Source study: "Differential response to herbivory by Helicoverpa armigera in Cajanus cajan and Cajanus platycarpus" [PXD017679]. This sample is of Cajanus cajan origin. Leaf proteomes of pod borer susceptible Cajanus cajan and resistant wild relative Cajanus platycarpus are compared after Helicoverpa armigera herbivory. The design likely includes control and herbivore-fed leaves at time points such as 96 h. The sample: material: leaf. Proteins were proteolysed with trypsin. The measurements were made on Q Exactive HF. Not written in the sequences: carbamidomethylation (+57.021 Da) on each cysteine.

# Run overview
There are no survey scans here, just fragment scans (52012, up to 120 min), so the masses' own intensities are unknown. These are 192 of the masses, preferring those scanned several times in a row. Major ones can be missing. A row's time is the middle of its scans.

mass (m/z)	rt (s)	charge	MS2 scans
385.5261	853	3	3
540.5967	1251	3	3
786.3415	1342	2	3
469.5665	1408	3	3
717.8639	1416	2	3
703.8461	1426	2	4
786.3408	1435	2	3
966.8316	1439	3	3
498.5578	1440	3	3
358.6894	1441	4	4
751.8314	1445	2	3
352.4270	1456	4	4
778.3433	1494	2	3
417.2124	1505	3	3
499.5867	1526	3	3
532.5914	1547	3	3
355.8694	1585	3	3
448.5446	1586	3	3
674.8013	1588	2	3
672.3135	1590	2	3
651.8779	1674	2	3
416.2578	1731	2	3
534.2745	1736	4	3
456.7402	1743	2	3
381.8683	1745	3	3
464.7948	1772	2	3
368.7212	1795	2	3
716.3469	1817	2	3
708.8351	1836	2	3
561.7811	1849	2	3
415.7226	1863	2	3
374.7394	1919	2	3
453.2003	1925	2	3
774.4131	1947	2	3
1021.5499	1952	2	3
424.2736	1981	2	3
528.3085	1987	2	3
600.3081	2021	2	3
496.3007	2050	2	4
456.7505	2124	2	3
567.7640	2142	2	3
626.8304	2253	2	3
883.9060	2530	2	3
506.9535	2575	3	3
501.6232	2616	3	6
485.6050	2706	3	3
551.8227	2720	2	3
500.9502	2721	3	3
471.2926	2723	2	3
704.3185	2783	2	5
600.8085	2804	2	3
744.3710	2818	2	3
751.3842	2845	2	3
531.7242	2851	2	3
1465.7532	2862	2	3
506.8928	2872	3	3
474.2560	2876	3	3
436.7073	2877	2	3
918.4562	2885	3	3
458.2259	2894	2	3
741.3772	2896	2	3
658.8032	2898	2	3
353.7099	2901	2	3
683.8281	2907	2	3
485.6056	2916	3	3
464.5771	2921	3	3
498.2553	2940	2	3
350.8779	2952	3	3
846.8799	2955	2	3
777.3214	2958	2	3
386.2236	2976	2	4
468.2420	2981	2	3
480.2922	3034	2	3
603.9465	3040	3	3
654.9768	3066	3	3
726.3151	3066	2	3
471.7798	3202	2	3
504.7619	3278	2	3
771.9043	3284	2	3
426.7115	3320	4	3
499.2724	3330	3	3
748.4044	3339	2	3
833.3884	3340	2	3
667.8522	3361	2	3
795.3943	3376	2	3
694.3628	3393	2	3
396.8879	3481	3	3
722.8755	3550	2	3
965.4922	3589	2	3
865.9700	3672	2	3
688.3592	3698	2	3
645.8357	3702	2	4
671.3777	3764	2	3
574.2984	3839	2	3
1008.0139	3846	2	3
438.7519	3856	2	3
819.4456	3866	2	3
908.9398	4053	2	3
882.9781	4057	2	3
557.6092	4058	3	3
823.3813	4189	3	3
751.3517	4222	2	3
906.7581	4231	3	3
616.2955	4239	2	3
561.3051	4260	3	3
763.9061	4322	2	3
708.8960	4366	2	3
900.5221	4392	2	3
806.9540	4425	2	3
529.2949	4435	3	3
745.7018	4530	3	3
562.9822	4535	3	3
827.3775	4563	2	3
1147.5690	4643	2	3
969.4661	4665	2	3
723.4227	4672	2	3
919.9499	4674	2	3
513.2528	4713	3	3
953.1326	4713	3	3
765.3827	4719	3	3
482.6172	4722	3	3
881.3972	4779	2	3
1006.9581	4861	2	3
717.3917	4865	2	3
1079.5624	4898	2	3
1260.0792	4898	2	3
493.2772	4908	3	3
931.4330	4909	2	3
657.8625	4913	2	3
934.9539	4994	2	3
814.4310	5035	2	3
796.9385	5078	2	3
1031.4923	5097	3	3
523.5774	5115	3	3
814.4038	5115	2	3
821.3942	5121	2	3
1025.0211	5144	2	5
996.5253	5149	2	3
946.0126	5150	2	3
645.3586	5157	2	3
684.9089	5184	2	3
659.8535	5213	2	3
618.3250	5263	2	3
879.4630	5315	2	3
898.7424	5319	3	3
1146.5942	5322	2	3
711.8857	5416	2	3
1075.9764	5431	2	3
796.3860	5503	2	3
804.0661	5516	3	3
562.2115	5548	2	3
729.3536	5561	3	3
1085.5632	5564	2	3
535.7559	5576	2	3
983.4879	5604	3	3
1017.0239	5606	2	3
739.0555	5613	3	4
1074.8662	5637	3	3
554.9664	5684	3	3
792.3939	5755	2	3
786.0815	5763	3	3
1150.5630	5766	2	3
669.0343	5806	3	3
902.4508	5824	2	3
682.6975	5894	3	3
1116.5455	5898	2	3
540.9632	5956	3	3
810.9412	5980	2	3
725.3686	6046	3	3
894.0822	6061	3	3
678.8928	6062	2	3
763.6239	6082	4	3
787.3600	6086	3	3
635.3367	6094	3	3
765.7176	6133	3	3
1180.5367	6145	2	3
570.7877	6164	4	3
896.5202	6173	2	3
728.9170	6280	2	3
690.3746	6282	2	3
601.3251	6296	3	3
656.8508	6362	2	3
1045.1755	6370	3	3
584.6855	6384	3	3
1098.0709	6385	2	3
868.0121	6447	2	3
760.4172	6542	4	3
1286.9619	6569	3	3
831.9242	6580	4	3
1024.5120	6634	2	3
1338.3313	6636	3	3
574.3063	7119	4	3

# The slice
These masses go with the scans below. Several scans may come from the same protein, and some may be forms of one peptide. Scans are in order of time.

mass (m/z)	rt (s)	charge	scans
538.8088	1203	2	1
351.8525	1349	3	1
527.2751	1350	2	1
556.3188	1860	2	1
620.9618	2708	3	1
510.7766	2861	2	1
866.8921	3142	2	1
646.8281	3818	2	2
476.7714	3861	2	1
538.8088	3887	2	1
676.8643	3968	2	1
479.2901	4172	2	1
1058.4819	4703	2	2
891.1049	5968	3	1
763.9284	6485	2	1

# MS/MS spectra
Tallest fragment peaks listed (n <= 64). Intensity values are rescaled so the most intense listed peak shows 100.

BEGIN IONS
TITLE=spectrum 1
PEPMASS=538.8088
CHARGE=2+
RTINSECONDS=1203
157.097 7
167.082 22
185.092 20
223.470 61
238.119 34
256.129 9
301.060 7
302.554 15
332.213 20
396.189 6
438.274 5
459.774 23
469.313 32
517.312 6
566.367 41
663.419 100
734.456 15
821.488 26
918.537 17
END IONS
Annotation: y5 at 663.42 | int(ASP-18) at 238.12 | y8^2 at 459.77 | y5^2 at 332.21 | y8 at 918.54 | y6 at 734.46 | int(ASP) at 256.13 | b5-18 at 396.19
ID: SASPALVLYR
Confidence: 45%
Close rivals: SAPSALVLYR (40%)
Source protein: UDP-glucose:glycoprotein glucosyltransferase 1 (KK1_017746, A0A151T7Z7), if the peptide is right

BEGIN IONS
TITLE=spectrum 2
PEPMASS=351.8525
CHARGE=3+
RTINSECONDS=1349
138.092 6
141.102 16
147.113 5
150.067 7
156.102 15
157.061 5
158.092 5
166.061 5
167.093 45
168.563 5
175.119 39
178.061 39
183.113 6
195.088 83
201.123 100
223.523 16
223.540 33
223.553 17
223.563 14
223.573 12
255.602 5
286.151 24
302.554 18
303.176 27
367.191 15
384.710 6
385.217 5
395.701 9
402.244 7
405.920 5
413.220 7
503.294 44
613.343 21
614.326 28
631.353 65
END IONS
Annotation: a2 at 201.12 | int(GH) at 195.09 | y5 at 631.35 | int(GH-28) at 167.09 | y4 at 503.29 | y1 at 175.12 | y5-17 at 614.33 | y2 at 303.18 | y2-17 at 286.15 | y5-18 at 613.34 | y7^2 at 413.22 | y3 at 402.24 | y6^2 at 384.71 | y1-17 at 158.09 | y3-17 at 385.22
ID: DLGHQTVQR
Confidence: 99%
Source protein: UDP-glucose:glycoprotein glucosyltransferase 1 (KK1_017746, A0A151T7Z7)

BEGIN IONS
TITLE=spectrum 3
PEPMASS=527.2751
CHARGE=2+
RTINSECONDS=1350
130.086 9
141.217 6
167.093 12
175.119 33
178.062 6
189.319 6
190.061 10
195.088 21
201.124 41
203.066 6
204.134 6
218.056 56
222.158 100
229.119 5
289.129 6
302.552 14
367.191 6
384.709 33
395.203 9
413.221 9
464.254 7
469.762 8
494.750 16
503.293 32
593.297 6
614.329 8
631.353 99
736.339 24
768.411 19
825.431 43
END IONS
Same neutral mass as scan 2, at another charge and at about the same time. Recurring here: scan 2's y1, y4, y5, y6^2 and y7^2.
Annotation: y5 at 631.35 | y7 at 825.43 | a2 at 201.12 | y1 at 175.12 | y6^2 at 384.71 | y4 at 503.29 | int(GH) at 195.09 | y6 at 768.41 | int(GH-28) at 167.09 | y7^2 at 413.22 | y8^2 at 469.76 | y5-17 at 614.33 | b2 at 229.12
ID: DLGHQTVQR
Confidence: 99%
Source protein: UDP-glucose:glycoprotein glucosyltransferase 1 (KK1_017746, A0A151T7Z7)

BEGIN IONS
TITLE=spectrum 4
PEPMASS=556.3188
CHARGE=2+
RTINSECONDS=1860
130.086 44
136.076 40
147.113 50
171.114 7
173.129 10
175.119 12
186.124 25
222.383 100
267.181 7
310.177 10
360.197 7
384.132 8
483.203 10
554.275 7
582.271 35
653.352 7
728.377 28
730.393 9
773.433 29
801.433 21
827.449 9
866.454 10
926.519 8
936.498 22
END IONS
Annotation: y1 at 147.11 | y1-17 at 130.09 | y6 at 728.38 | b2 at 186.12 | int(VHMD) at 483.20 | b8 at 866.45 | y7 at 827.45 | int(HMD) at 384.13 | y8 at 926.52 | b3-18 at 267.18
ID: GKVVHMDVVK
Confidence: 95%
Source protein: UDP-glucose:glycoprotein glucosyltransferase 1 (KK1_017746, A0A151T7Z7)

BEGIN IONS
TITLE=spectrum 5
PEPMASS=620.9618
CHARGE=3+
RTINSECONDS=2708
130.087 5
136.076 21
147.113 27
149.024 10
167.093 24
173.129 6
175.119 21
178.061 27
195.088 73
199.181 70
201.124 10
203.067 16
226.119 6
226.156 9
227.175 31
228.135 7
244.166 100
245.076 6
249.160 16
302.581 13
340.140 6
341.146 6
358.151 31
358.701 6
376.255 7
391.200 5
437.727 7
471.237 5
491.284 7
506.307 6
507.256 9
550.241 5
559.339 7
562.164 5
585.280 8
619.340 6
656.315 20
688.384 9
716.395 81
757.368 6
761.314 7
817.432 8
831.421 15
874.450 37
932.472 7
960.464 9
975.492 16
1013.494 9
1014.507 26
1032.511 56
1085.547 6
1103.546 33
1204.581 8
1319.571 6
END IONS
Annotation: y6 at 716.40 | a2 at 199.18 | b2 at 227.18 | y1 at 147.11 | y7 at 831.42 | y8 at 960.46 | y13^2 at 761.31 | y3 at 376.26 | y4 at 491.28 | y6^2 at 358.70 | y5 at 619.34 | int(DPQ) at 341.15 | y11 at 1319.57 | y1-17 at 130.09
ID: LLISDDDEEDPQDTKK
Confidence: 99%
Source protein: UDP-glucose:glycoprotein glucosyltransferase 1 (KK1_017746, A0A151T7Z7)

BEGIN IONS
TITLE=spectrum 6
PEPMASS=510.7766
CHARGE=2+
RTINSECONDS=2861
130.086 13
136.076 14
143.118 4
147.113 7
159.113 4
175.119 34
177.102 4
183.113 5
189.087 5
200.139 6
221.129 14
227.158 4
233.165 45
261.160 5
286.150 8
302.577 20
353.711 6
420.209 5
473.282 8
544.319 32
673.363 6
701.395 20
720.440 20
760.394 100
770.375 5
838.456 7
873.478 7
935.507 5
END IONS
Annotation: y7 at 760.39 | a2 at 233.17 | y1 at 175.12 | y5 at 544.32 | y4 at 473.28 | y2-17 at 286.15 | y8 at 873.48 | y6 at 673.36 | b2 at 261.16
ID: FLSEAGIQR
Confidence: 99%
Source protein: UDP-glucose:glycoprotein glucosyltransferase 1 (KK1_017746, A0A151T7Z7)

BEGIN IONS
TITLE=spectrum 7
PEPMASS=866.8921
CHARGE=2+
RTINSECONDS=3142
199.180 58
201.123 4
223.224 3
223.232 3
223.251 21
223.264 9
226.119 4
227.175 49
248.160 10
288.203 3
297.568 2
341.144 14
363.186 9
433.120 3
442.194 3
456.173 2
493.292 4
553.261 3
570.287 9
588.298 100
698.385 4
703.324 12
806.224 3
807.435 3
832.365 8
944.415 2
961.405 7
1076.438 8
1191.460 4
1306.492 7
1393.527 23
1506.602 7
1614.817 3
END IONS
Against scan 5, the neutral mass is about 128.09 Da lighter. The peaks in common include scan 5's b2. Shifted by that mass: that scan's y3 to 248.16 (y2 here), y4 to 363.19 (y3 here), y6 to 588.30 (y5 here), y7 to 703.32 (y6 here), y8 to 832.37 (y7 here).
Annotation: y5 at 588.30 | a2 at 199.18 | b2 at 227.18 | y12 at 1393.53 | int(DPQ) at 341.14 | y6 at 703.32 | y2 at 248.16 | y3 at 363.19 | y5-18 at 570.29 | y9 at 1076.44 | y7 at 832.37 | y13 at 1506.60 | y11 at 1306.49 | y8 at 961.41 | int(IS) at 201.12 | y10 at 1191.46 | int(PQ) at 226.12 | int(PQDT) at 442.19 | int(SDDD) at 433.12 | int(DPQD) at 456.17
ID: LLISDDDEEDPQDTK
Confidence: 99%
Source protein: UDP-glucose:glycoprotein glucosyltransferase 1 (KK1_017746, A0A151T7Z7)

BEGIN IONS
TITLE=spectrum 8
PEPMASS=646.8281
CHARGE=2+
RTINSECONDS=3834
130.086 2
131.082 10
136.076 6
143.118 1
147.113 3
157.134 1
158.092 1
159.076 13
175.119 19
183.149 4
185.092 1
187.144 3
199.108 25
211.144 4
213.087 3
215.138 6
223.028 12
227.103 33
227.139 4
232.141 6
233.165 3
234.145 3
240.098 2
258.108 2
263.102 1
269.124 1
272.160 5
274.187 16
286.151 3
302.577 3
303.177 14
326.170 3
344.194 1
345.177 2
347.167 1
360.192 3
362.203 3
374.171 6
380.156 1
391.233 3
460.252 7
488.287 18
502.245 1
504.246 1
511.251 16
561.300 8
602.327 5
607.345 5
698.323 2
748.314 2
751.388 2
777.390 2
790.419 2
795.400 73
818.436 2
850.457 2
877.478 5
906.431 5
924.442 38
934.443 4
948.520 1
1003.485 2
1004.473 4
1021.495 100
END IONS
Annotation: y9 at 1021.50 | y7 at 795.40 | y8 at 924.44 | int(PE) at 227.10 | int(PE-28) at 199.11 | y1 at 175.12 | y9^2 at 511.25 | y2 at 274.19 | b2 at 159.08 | a2 at 131.08 | y5 at 561.30 | y4 at 460.25 | int(PEF) at 374.17 | y8-18 at 906.43 | b3 at 272.16 | int(LP-28) at 183.15 | y9-17 at 1004.47 | int(LP) at 211.14 | y7-18 at 777.39 | y9-18 at 1003.49 | y1-17 at 158.09 | y9-18^2 at 502.25
ID: SALPEFSTGEVR
Confidence: 99%
Source protein: UDP-glucose:glycoprotein glucosyltransferase 1 (KK1_017746, A0A151T7Z7)

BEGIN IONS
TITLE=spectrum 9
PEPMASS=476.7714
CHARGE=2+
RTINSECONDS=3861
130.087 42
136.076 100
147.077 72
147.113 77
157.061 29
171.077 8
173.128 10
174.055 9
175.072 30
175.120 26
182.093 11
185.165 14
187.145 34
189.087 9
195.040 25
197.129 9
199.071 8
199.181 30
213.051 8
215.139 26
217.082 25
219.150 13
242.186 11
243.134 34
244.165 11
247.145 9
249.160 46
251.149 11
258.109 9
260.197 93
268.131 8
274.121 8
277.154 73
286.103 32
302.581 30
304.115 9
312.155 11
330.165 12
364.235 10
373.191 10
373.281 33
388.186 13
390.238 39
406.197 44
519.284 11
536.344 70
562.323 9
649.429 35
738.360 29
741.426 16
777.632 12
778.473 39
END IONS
Annotation: Y immonium at 136.08 | y2 at 260.20 | y1 at 147.11 | int(LY) at 277.15 | a2 at 147.08 | y4 at 536.34 | int(LY-28) at 249.16 | int(ELY) at 406.20 | y1-17 at 130.09 | y6 at 778.47 | int(LYI) at 390.24 | y5 at 649.43 | int(EL) at 243.13 | y3 at 373.28 | b3-18 at 286.10 | b2 at 175.07 | b2-18 at 157.06 | int(EL-28) at 215.14 | int(SE) at 217.08 | int(ELY-18) at 388.19 | int(SEL) at 330.17 | y2-18 at 242.19 | int(SEL-18) at 312.16 | int(ELYI) at 519.28 | int(SE-28) at 189.09 | b3 at 304.12 | int(SE-18) at 199.07
ID: SSELYILK
Confidence: 99%
Source protein: UDP-glucose:glycoprotein glucosyltransferase 1 (KK1_017746, A0A151T7Z7)

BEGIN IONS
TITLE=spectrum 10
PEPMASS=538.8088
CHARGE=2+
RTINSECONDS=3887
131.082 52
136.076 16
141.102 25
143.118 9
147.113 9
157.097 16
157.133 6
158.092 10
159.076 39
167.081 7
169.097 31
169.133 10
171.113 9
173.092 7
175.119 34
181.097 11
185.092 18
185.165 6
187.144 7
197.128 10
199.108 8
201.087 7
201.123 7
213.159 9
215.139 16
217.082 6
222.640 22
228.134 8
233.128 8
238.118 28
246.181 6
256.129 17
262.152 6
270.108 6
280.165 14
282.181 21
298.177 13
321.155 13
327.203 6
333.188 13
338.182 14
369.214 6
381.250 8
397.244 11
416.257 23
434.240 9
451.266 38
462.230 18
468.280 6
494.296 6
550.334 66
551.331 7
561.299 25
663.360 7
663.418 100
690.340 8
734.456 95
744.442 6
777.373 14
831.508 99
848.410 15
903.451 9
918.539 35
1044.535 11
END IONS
Annotation: y5 at 663.42 | y7 at 831.51 | y6 at 734.46 | y4 at 550.33 | a2 at 131.08 | b2 at 159.08 | y3 at 451.27 | y8 at 918.54 | y1 at 175.12 | int(PA) at 169.10 | int(ASP-18) at 238.12 | int(PA-28) at 141.10 | y7^2 at 416.26 | int(PAL) at 282.18 | int(SP) at 185.09 | int(ASP) at 256.13 | Y immonium at 136.08 | int(SP-28) at 157.10 | y2 at 338.18 | y2-17 at 321.16 | y1-17 at 158.09 | int(LV) at 213.16 | y3-17 at 434.24 | int(PALV) at 381.25 | int(SP-18) at 167.08 | int(SPAL) at 369.21 | int(LV-28) at 185.17
ID: SASPALVLYR
Confidence: 99%
Source protein: UDP-glucose:glycoprotein glucosyltransferase 1 (KK1_017746, A0A151T7Z7)

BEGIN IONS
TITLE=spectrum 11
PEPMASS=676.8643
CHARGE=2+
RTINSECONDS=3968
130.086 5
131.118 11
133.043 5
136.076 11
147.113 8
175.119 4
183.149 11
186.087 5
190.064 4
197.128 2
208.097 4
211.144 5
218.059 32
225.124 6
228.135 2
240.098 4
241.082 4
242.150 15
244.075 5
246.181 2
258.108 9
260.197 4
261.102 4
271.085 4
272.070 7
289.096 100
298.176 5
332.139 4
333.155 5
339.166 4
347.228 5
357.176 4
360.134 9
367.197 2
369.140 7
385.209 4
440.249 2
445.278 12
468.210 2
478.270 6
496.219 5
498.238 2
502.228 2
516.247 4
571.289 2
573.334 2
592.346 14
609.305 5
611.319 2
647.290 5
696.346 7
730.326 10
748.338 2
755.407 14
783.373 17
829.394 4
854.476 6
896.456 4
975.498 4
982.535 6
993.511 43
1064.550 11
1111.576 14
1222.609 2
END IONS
Annotation: b2 at 242.15 | y6 at 755.41 | y5 at 592.35 | y9 at 1111.58 | y4 at 445.28 | Y immonium at 136.08 | y1 at 147.11 | y7 at 854.48 | y8 at 982.54 | b2-17 at 225.12 | int(YFGQ) at 496.22 | y1-17 at 130.09 | int(FGQ) at 333.16 | int(EQV-18) at 339.17 | int(EQV) at 357.18 | y2 at 260.20 | y10-17 at 1222.61 | y10-18^2 at 611.32
ID: IQEQVYFGQIK
Confidence: 99%
Source protein: UDP-glucose:glycoprotein glucosyltransferase 1 (KK1_017746, A0A151T7Z7)
Probably co-isolated: CGAAPISSMMTVK (2+), giving b2 at 218.06 | y2 at 246.18 | b3 at 289.10 | y3 at 347.23 | b4 at 360.13 | y4 at 478.27 | y6 at 696.35 | y7 at 783.37 | y8 at 896.46 | y9 at 993.51 | y10 at 1064.55

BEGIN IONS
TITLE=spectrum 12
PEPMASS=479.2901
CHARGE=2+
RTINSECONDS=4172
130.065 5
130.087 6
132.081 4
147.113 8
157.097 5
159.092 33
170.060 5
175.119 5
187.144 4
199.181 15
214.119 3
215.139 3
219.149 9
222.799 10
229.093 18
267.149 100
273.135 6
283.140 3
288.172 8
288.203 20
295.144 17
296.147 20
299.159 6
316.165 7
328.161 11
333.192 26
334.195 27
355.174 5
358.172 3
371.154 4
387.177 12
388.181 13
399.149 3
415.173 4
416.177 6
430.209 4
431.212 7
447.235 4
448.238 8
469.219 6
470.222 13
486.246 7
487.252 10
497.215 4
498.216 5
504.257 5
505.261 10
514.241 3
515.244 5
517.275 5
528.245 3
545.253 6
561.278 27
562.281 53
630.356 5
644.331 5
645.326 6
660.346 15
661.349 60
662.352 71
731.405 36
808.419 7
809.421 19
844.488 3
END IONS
Annotation: y6 at 731.41 | y2 at 288.20 | a2 at 199.18 | y1 at 175.12 | y5 at 630.36 | y4 at 517.28 | y7 at 844.49
ID: LITINDLR
Confidence: 90%
Source protein: UDP-glucose:glycoprotein glucosyltransferase 1 (KK1_017746, A0A151T7Z7)

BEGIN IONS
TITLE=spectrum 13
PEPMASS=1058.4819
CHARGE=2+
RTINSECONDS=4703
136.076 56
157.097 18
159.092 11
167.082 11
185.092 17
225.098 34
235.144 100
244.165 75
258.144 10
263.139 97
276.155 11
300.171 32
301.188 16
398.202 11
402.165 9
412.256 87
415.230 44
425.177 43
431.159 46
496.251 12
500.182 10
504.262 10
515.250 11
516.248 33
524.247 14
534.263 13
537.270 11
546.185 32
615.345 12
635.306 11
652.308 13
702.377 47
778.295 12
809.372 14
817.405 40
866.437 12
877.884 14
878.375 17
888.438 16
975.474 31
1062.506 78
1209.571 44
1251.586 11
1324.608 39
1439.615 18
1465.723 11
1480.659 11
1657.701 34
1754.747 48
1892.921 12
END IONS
Annotation: a2 at 235.14 | b2 at 263.14 | y11 at 1062.51 | y2 at 244.17 | Y immonium at 136.08 | y17 at 1754.75 | y7 at 702.38 | int(PSMD) at 431.16 | y4 at 415.23 | y12 at 1209.57 | y8 at 817.41 | y13 at 1324.61 | y16 at 1657.70 | int(PSMDD) at 546.19 | y10 at 975.47 | y14 at 1439.62 | int(PS-28) at 157.10 | int(PS) at 185.09 | y3 at 301.19 | y9 at 888.44 | y17^2 at 877.88 | y6 at 615.35 | y4-17 at 398.20 | int(PS-18) at 167.08
ID: YVVPSMDDFSSADSSINGPK
Confidence: 99%
Source protein: UDP-glucose:glycoprotein glucosyltransferase 1 (KK1_017746, A0A151T7Z7)

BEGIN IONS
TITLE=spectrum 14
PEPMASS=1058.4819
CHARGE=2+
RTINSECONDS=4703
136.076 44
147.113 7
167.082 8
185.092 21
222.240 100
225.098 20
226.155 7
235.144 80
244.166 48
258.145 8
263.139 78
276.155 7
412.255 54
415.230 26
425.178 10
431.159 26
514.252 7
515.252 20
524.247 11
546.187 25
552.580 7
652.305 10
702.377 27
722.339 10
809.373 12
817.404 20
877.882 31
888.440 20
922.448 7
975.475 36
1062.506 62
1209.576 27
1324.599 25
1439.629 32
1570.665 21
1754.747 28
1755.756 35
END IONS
Same precursor as scan 13 and at about the same time. The peaks in common include scan 13's y9, y10, y11, y12, y13, y14, y17 and y17^2.
Annotation: a2 at 235.14 | b2 at 263.14 | y11 at 1062.51 | y2 at 244.17 | Y immonium at 136.08 | y10 at 975.48 | y17 isotope at 1755.76 | y14 at 1439.63 | y17^2 at 877.88 | y17 at 1754.75 | y12 at 1209.58 | y7 at 702.38 | int(PSMD) at 431.16 | y4 at 415.23 | y13 at 1324.60 | int(PSMDD) at 546.19 | y15 at 1570.67 | int(PS) at 185.09 | y9 at 888.44 | y8 at 817.40 | int(PS-18) at 167.08 | y2-18 at 226.16 | y1 at 147.11
ID: YVVPSMDDFSSADSSINGPK
Confidence: 99%
Source protein: UDP-glucose:glycoprotein glucosyltransferase 1 (KK1_017746, A0A151T7Z7)

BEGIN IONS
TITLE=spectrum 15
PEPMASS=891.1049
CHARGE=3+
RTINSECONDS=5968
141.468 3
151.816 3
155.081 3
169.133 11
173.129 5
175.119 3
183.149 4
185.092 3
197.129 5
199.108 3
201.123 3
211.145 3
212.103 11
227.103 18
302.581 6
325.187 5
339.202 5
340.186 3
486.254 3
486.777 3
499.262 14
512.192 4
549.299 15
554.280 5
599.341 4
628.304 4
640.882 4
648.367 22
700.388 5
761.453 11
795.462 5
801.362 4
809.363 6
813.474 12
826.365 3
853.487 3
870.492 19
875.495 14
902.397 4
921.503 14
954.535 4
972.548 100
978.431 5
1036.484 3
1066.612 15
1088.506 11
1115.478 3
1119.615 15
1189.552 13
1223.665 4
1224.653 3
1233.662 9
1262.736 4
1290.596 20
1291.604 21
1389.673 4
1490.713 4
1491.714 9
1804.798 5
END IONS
Annotation: y9 at 972.55 | y6 at 648.37 | y5 at 549.30 | y10 at 1119.62 | y8 at 875.50 | int(PN) at 212.10 | y7 at 761.45 | y11 at 1233.66 | int(PLQ) at 339.20 | int(SL-28) at 173.13 | int(PNI) at 325.19 | int(PL-28) at 183.15 | y9-18 at 954.54 | int(SL) at 201.12 | y1 at 175.12 | y9^2 at 486.78 | int(PL) at 211.15
ID: ASDPLQSMHDINQNFPNIVSSLSR with an M+1 precursor
Confidence: 90%
Source protein: UDP-glucose:glycoprotein glucosyltransferase 1 (KK1_017746, A0A151T7Z7)

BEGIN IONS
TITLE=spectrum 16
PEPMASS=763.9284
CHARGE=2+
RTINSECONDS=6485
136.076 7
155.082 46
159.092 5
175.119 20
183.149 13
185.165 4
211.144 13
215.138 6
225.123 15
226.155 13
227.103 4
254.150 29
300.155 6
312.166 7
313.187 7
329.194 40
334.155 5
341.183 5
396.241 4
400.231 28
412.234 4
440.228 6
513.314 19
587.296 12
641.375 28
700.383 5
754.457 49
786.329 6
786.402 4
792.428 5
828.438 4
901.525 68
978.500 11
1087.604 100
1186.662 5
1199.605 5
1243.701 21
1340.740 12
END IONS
Annotation: y9 at 1087.60 | y8 at 901.53 | y7 at 754.46 | int(PG) at 155.08 | y3 at 329.19 | int(PGV) at 254.15 | y4 at 400.23 | y6 at 641.38 | y11 at 1243.70 | y1 at 175.12 | y5 at 513.31 | int(PGVWF) at 587.30 | y12 at 1340.74 | a4 at 313.19 | y3-17 at 312.17 | int(PGVW) at 440.23 | y10 at 1186.66 | int(PGVWFL) at 700.38 | W immonium at 159.09 | b4 at 341.18 | int(WF) at 334.16
ID: VSPGVWFLQLAPGR
Confidence: 99%
Source protein: UDP-glucose:glycoprotein glucosyltransferase 1 (KK1_017746, A0A151T7Z7)

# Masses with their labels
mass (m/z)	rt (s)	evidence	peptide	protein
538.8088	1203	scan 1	SASPALVLYR (only a guess)	UDP-glucose:glycoprotein glucosyltransferase 1 (A0A151T7Z7), if the peptide is right
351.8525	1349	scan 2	DLGHQTVQR	UDP-glucose:glycoprotein glucosyltransferase 1 (A0A151T7Z7)
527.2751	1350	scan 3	DLGHQTVQR	UDP-glucose:glycoprotein glucosyltransferase 1 (A0A151T7Z7)
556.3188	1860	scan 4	GKVVHMDVVK	UDP-glucose:glycoprotein glucosyltransferase 1 (A0A151T7Z7)
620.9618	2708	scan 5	LLISDDDEEDPQDTKK	UDP-glucose:glycoprotein glucosyltransferase 1 (A0A151T7Z7)
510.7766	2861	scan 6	FLSEAGIQR	UDP-glucose:glycoprotein glucosyltransferase 1 (A0A151T7Z7)
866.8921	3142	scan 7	LLISDDDEEDPQDTK	UDP-glucose:glycoprotein glucosyltransferase 1 (A0A151T7Z7)
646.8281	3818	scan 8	SALPEFSTGEVR	UDP-glucose:glycoprotein glucosyltransferase 1 (A0A151T7Z7)
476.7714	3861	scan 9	SSELYILK	UDP-glucose:glycoprotein glucosyltransferase 1 (A0A151T7Z7)
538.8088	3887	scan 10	SASPALVLYR	UDP-glucose:glycoprotein glucosyltransferase 1 (A0A151T7Z7)
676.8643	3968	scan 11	IQEQVYFGQIK	UDP-glucose:glycoprotein glucosyltransferase 1 (A0A151T7Z7)
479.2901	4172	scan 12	LITINDLR	UDP-glucose:glycoprotein glucosyltransferase 1 (A0A151T7Z7)
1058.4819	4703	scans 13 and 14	YVVPSMDDFSSADSSINGPK	UDP-glucose:glycoprotein glucosyltransferase 1 (A0A151T7Z7)
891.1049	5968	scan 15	ASDPLQSMHDINQNFPNIVSSLSR with an M+1 precursor	UDP-glucose:glycoprotein glucosyltransferase 1 (A0A151T7Z7)
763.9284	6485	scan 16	VSPGVWFLQLAPGR	UDP-glucose:glycoprotein glucosyltransferase 1 (A0A151T7Z7)

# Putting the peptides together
- Scans 2, 3, 4, 5, 6, 7, 8, 9, 10, 11, 12, 13, 14, 15 and 16: 13 peptides of UDP-glucose:glycoprotein glucosyltransferase 1 (KK1_017746, A0A151T7Z7). These scans cover residues 114-123, 348-356, 360-383, 651-661, 670-678, 839-850, 1024-1043, 1144-1165, 1179-1196 and 1205-1220 of its 1593 residues. Scan 1 may belong here too.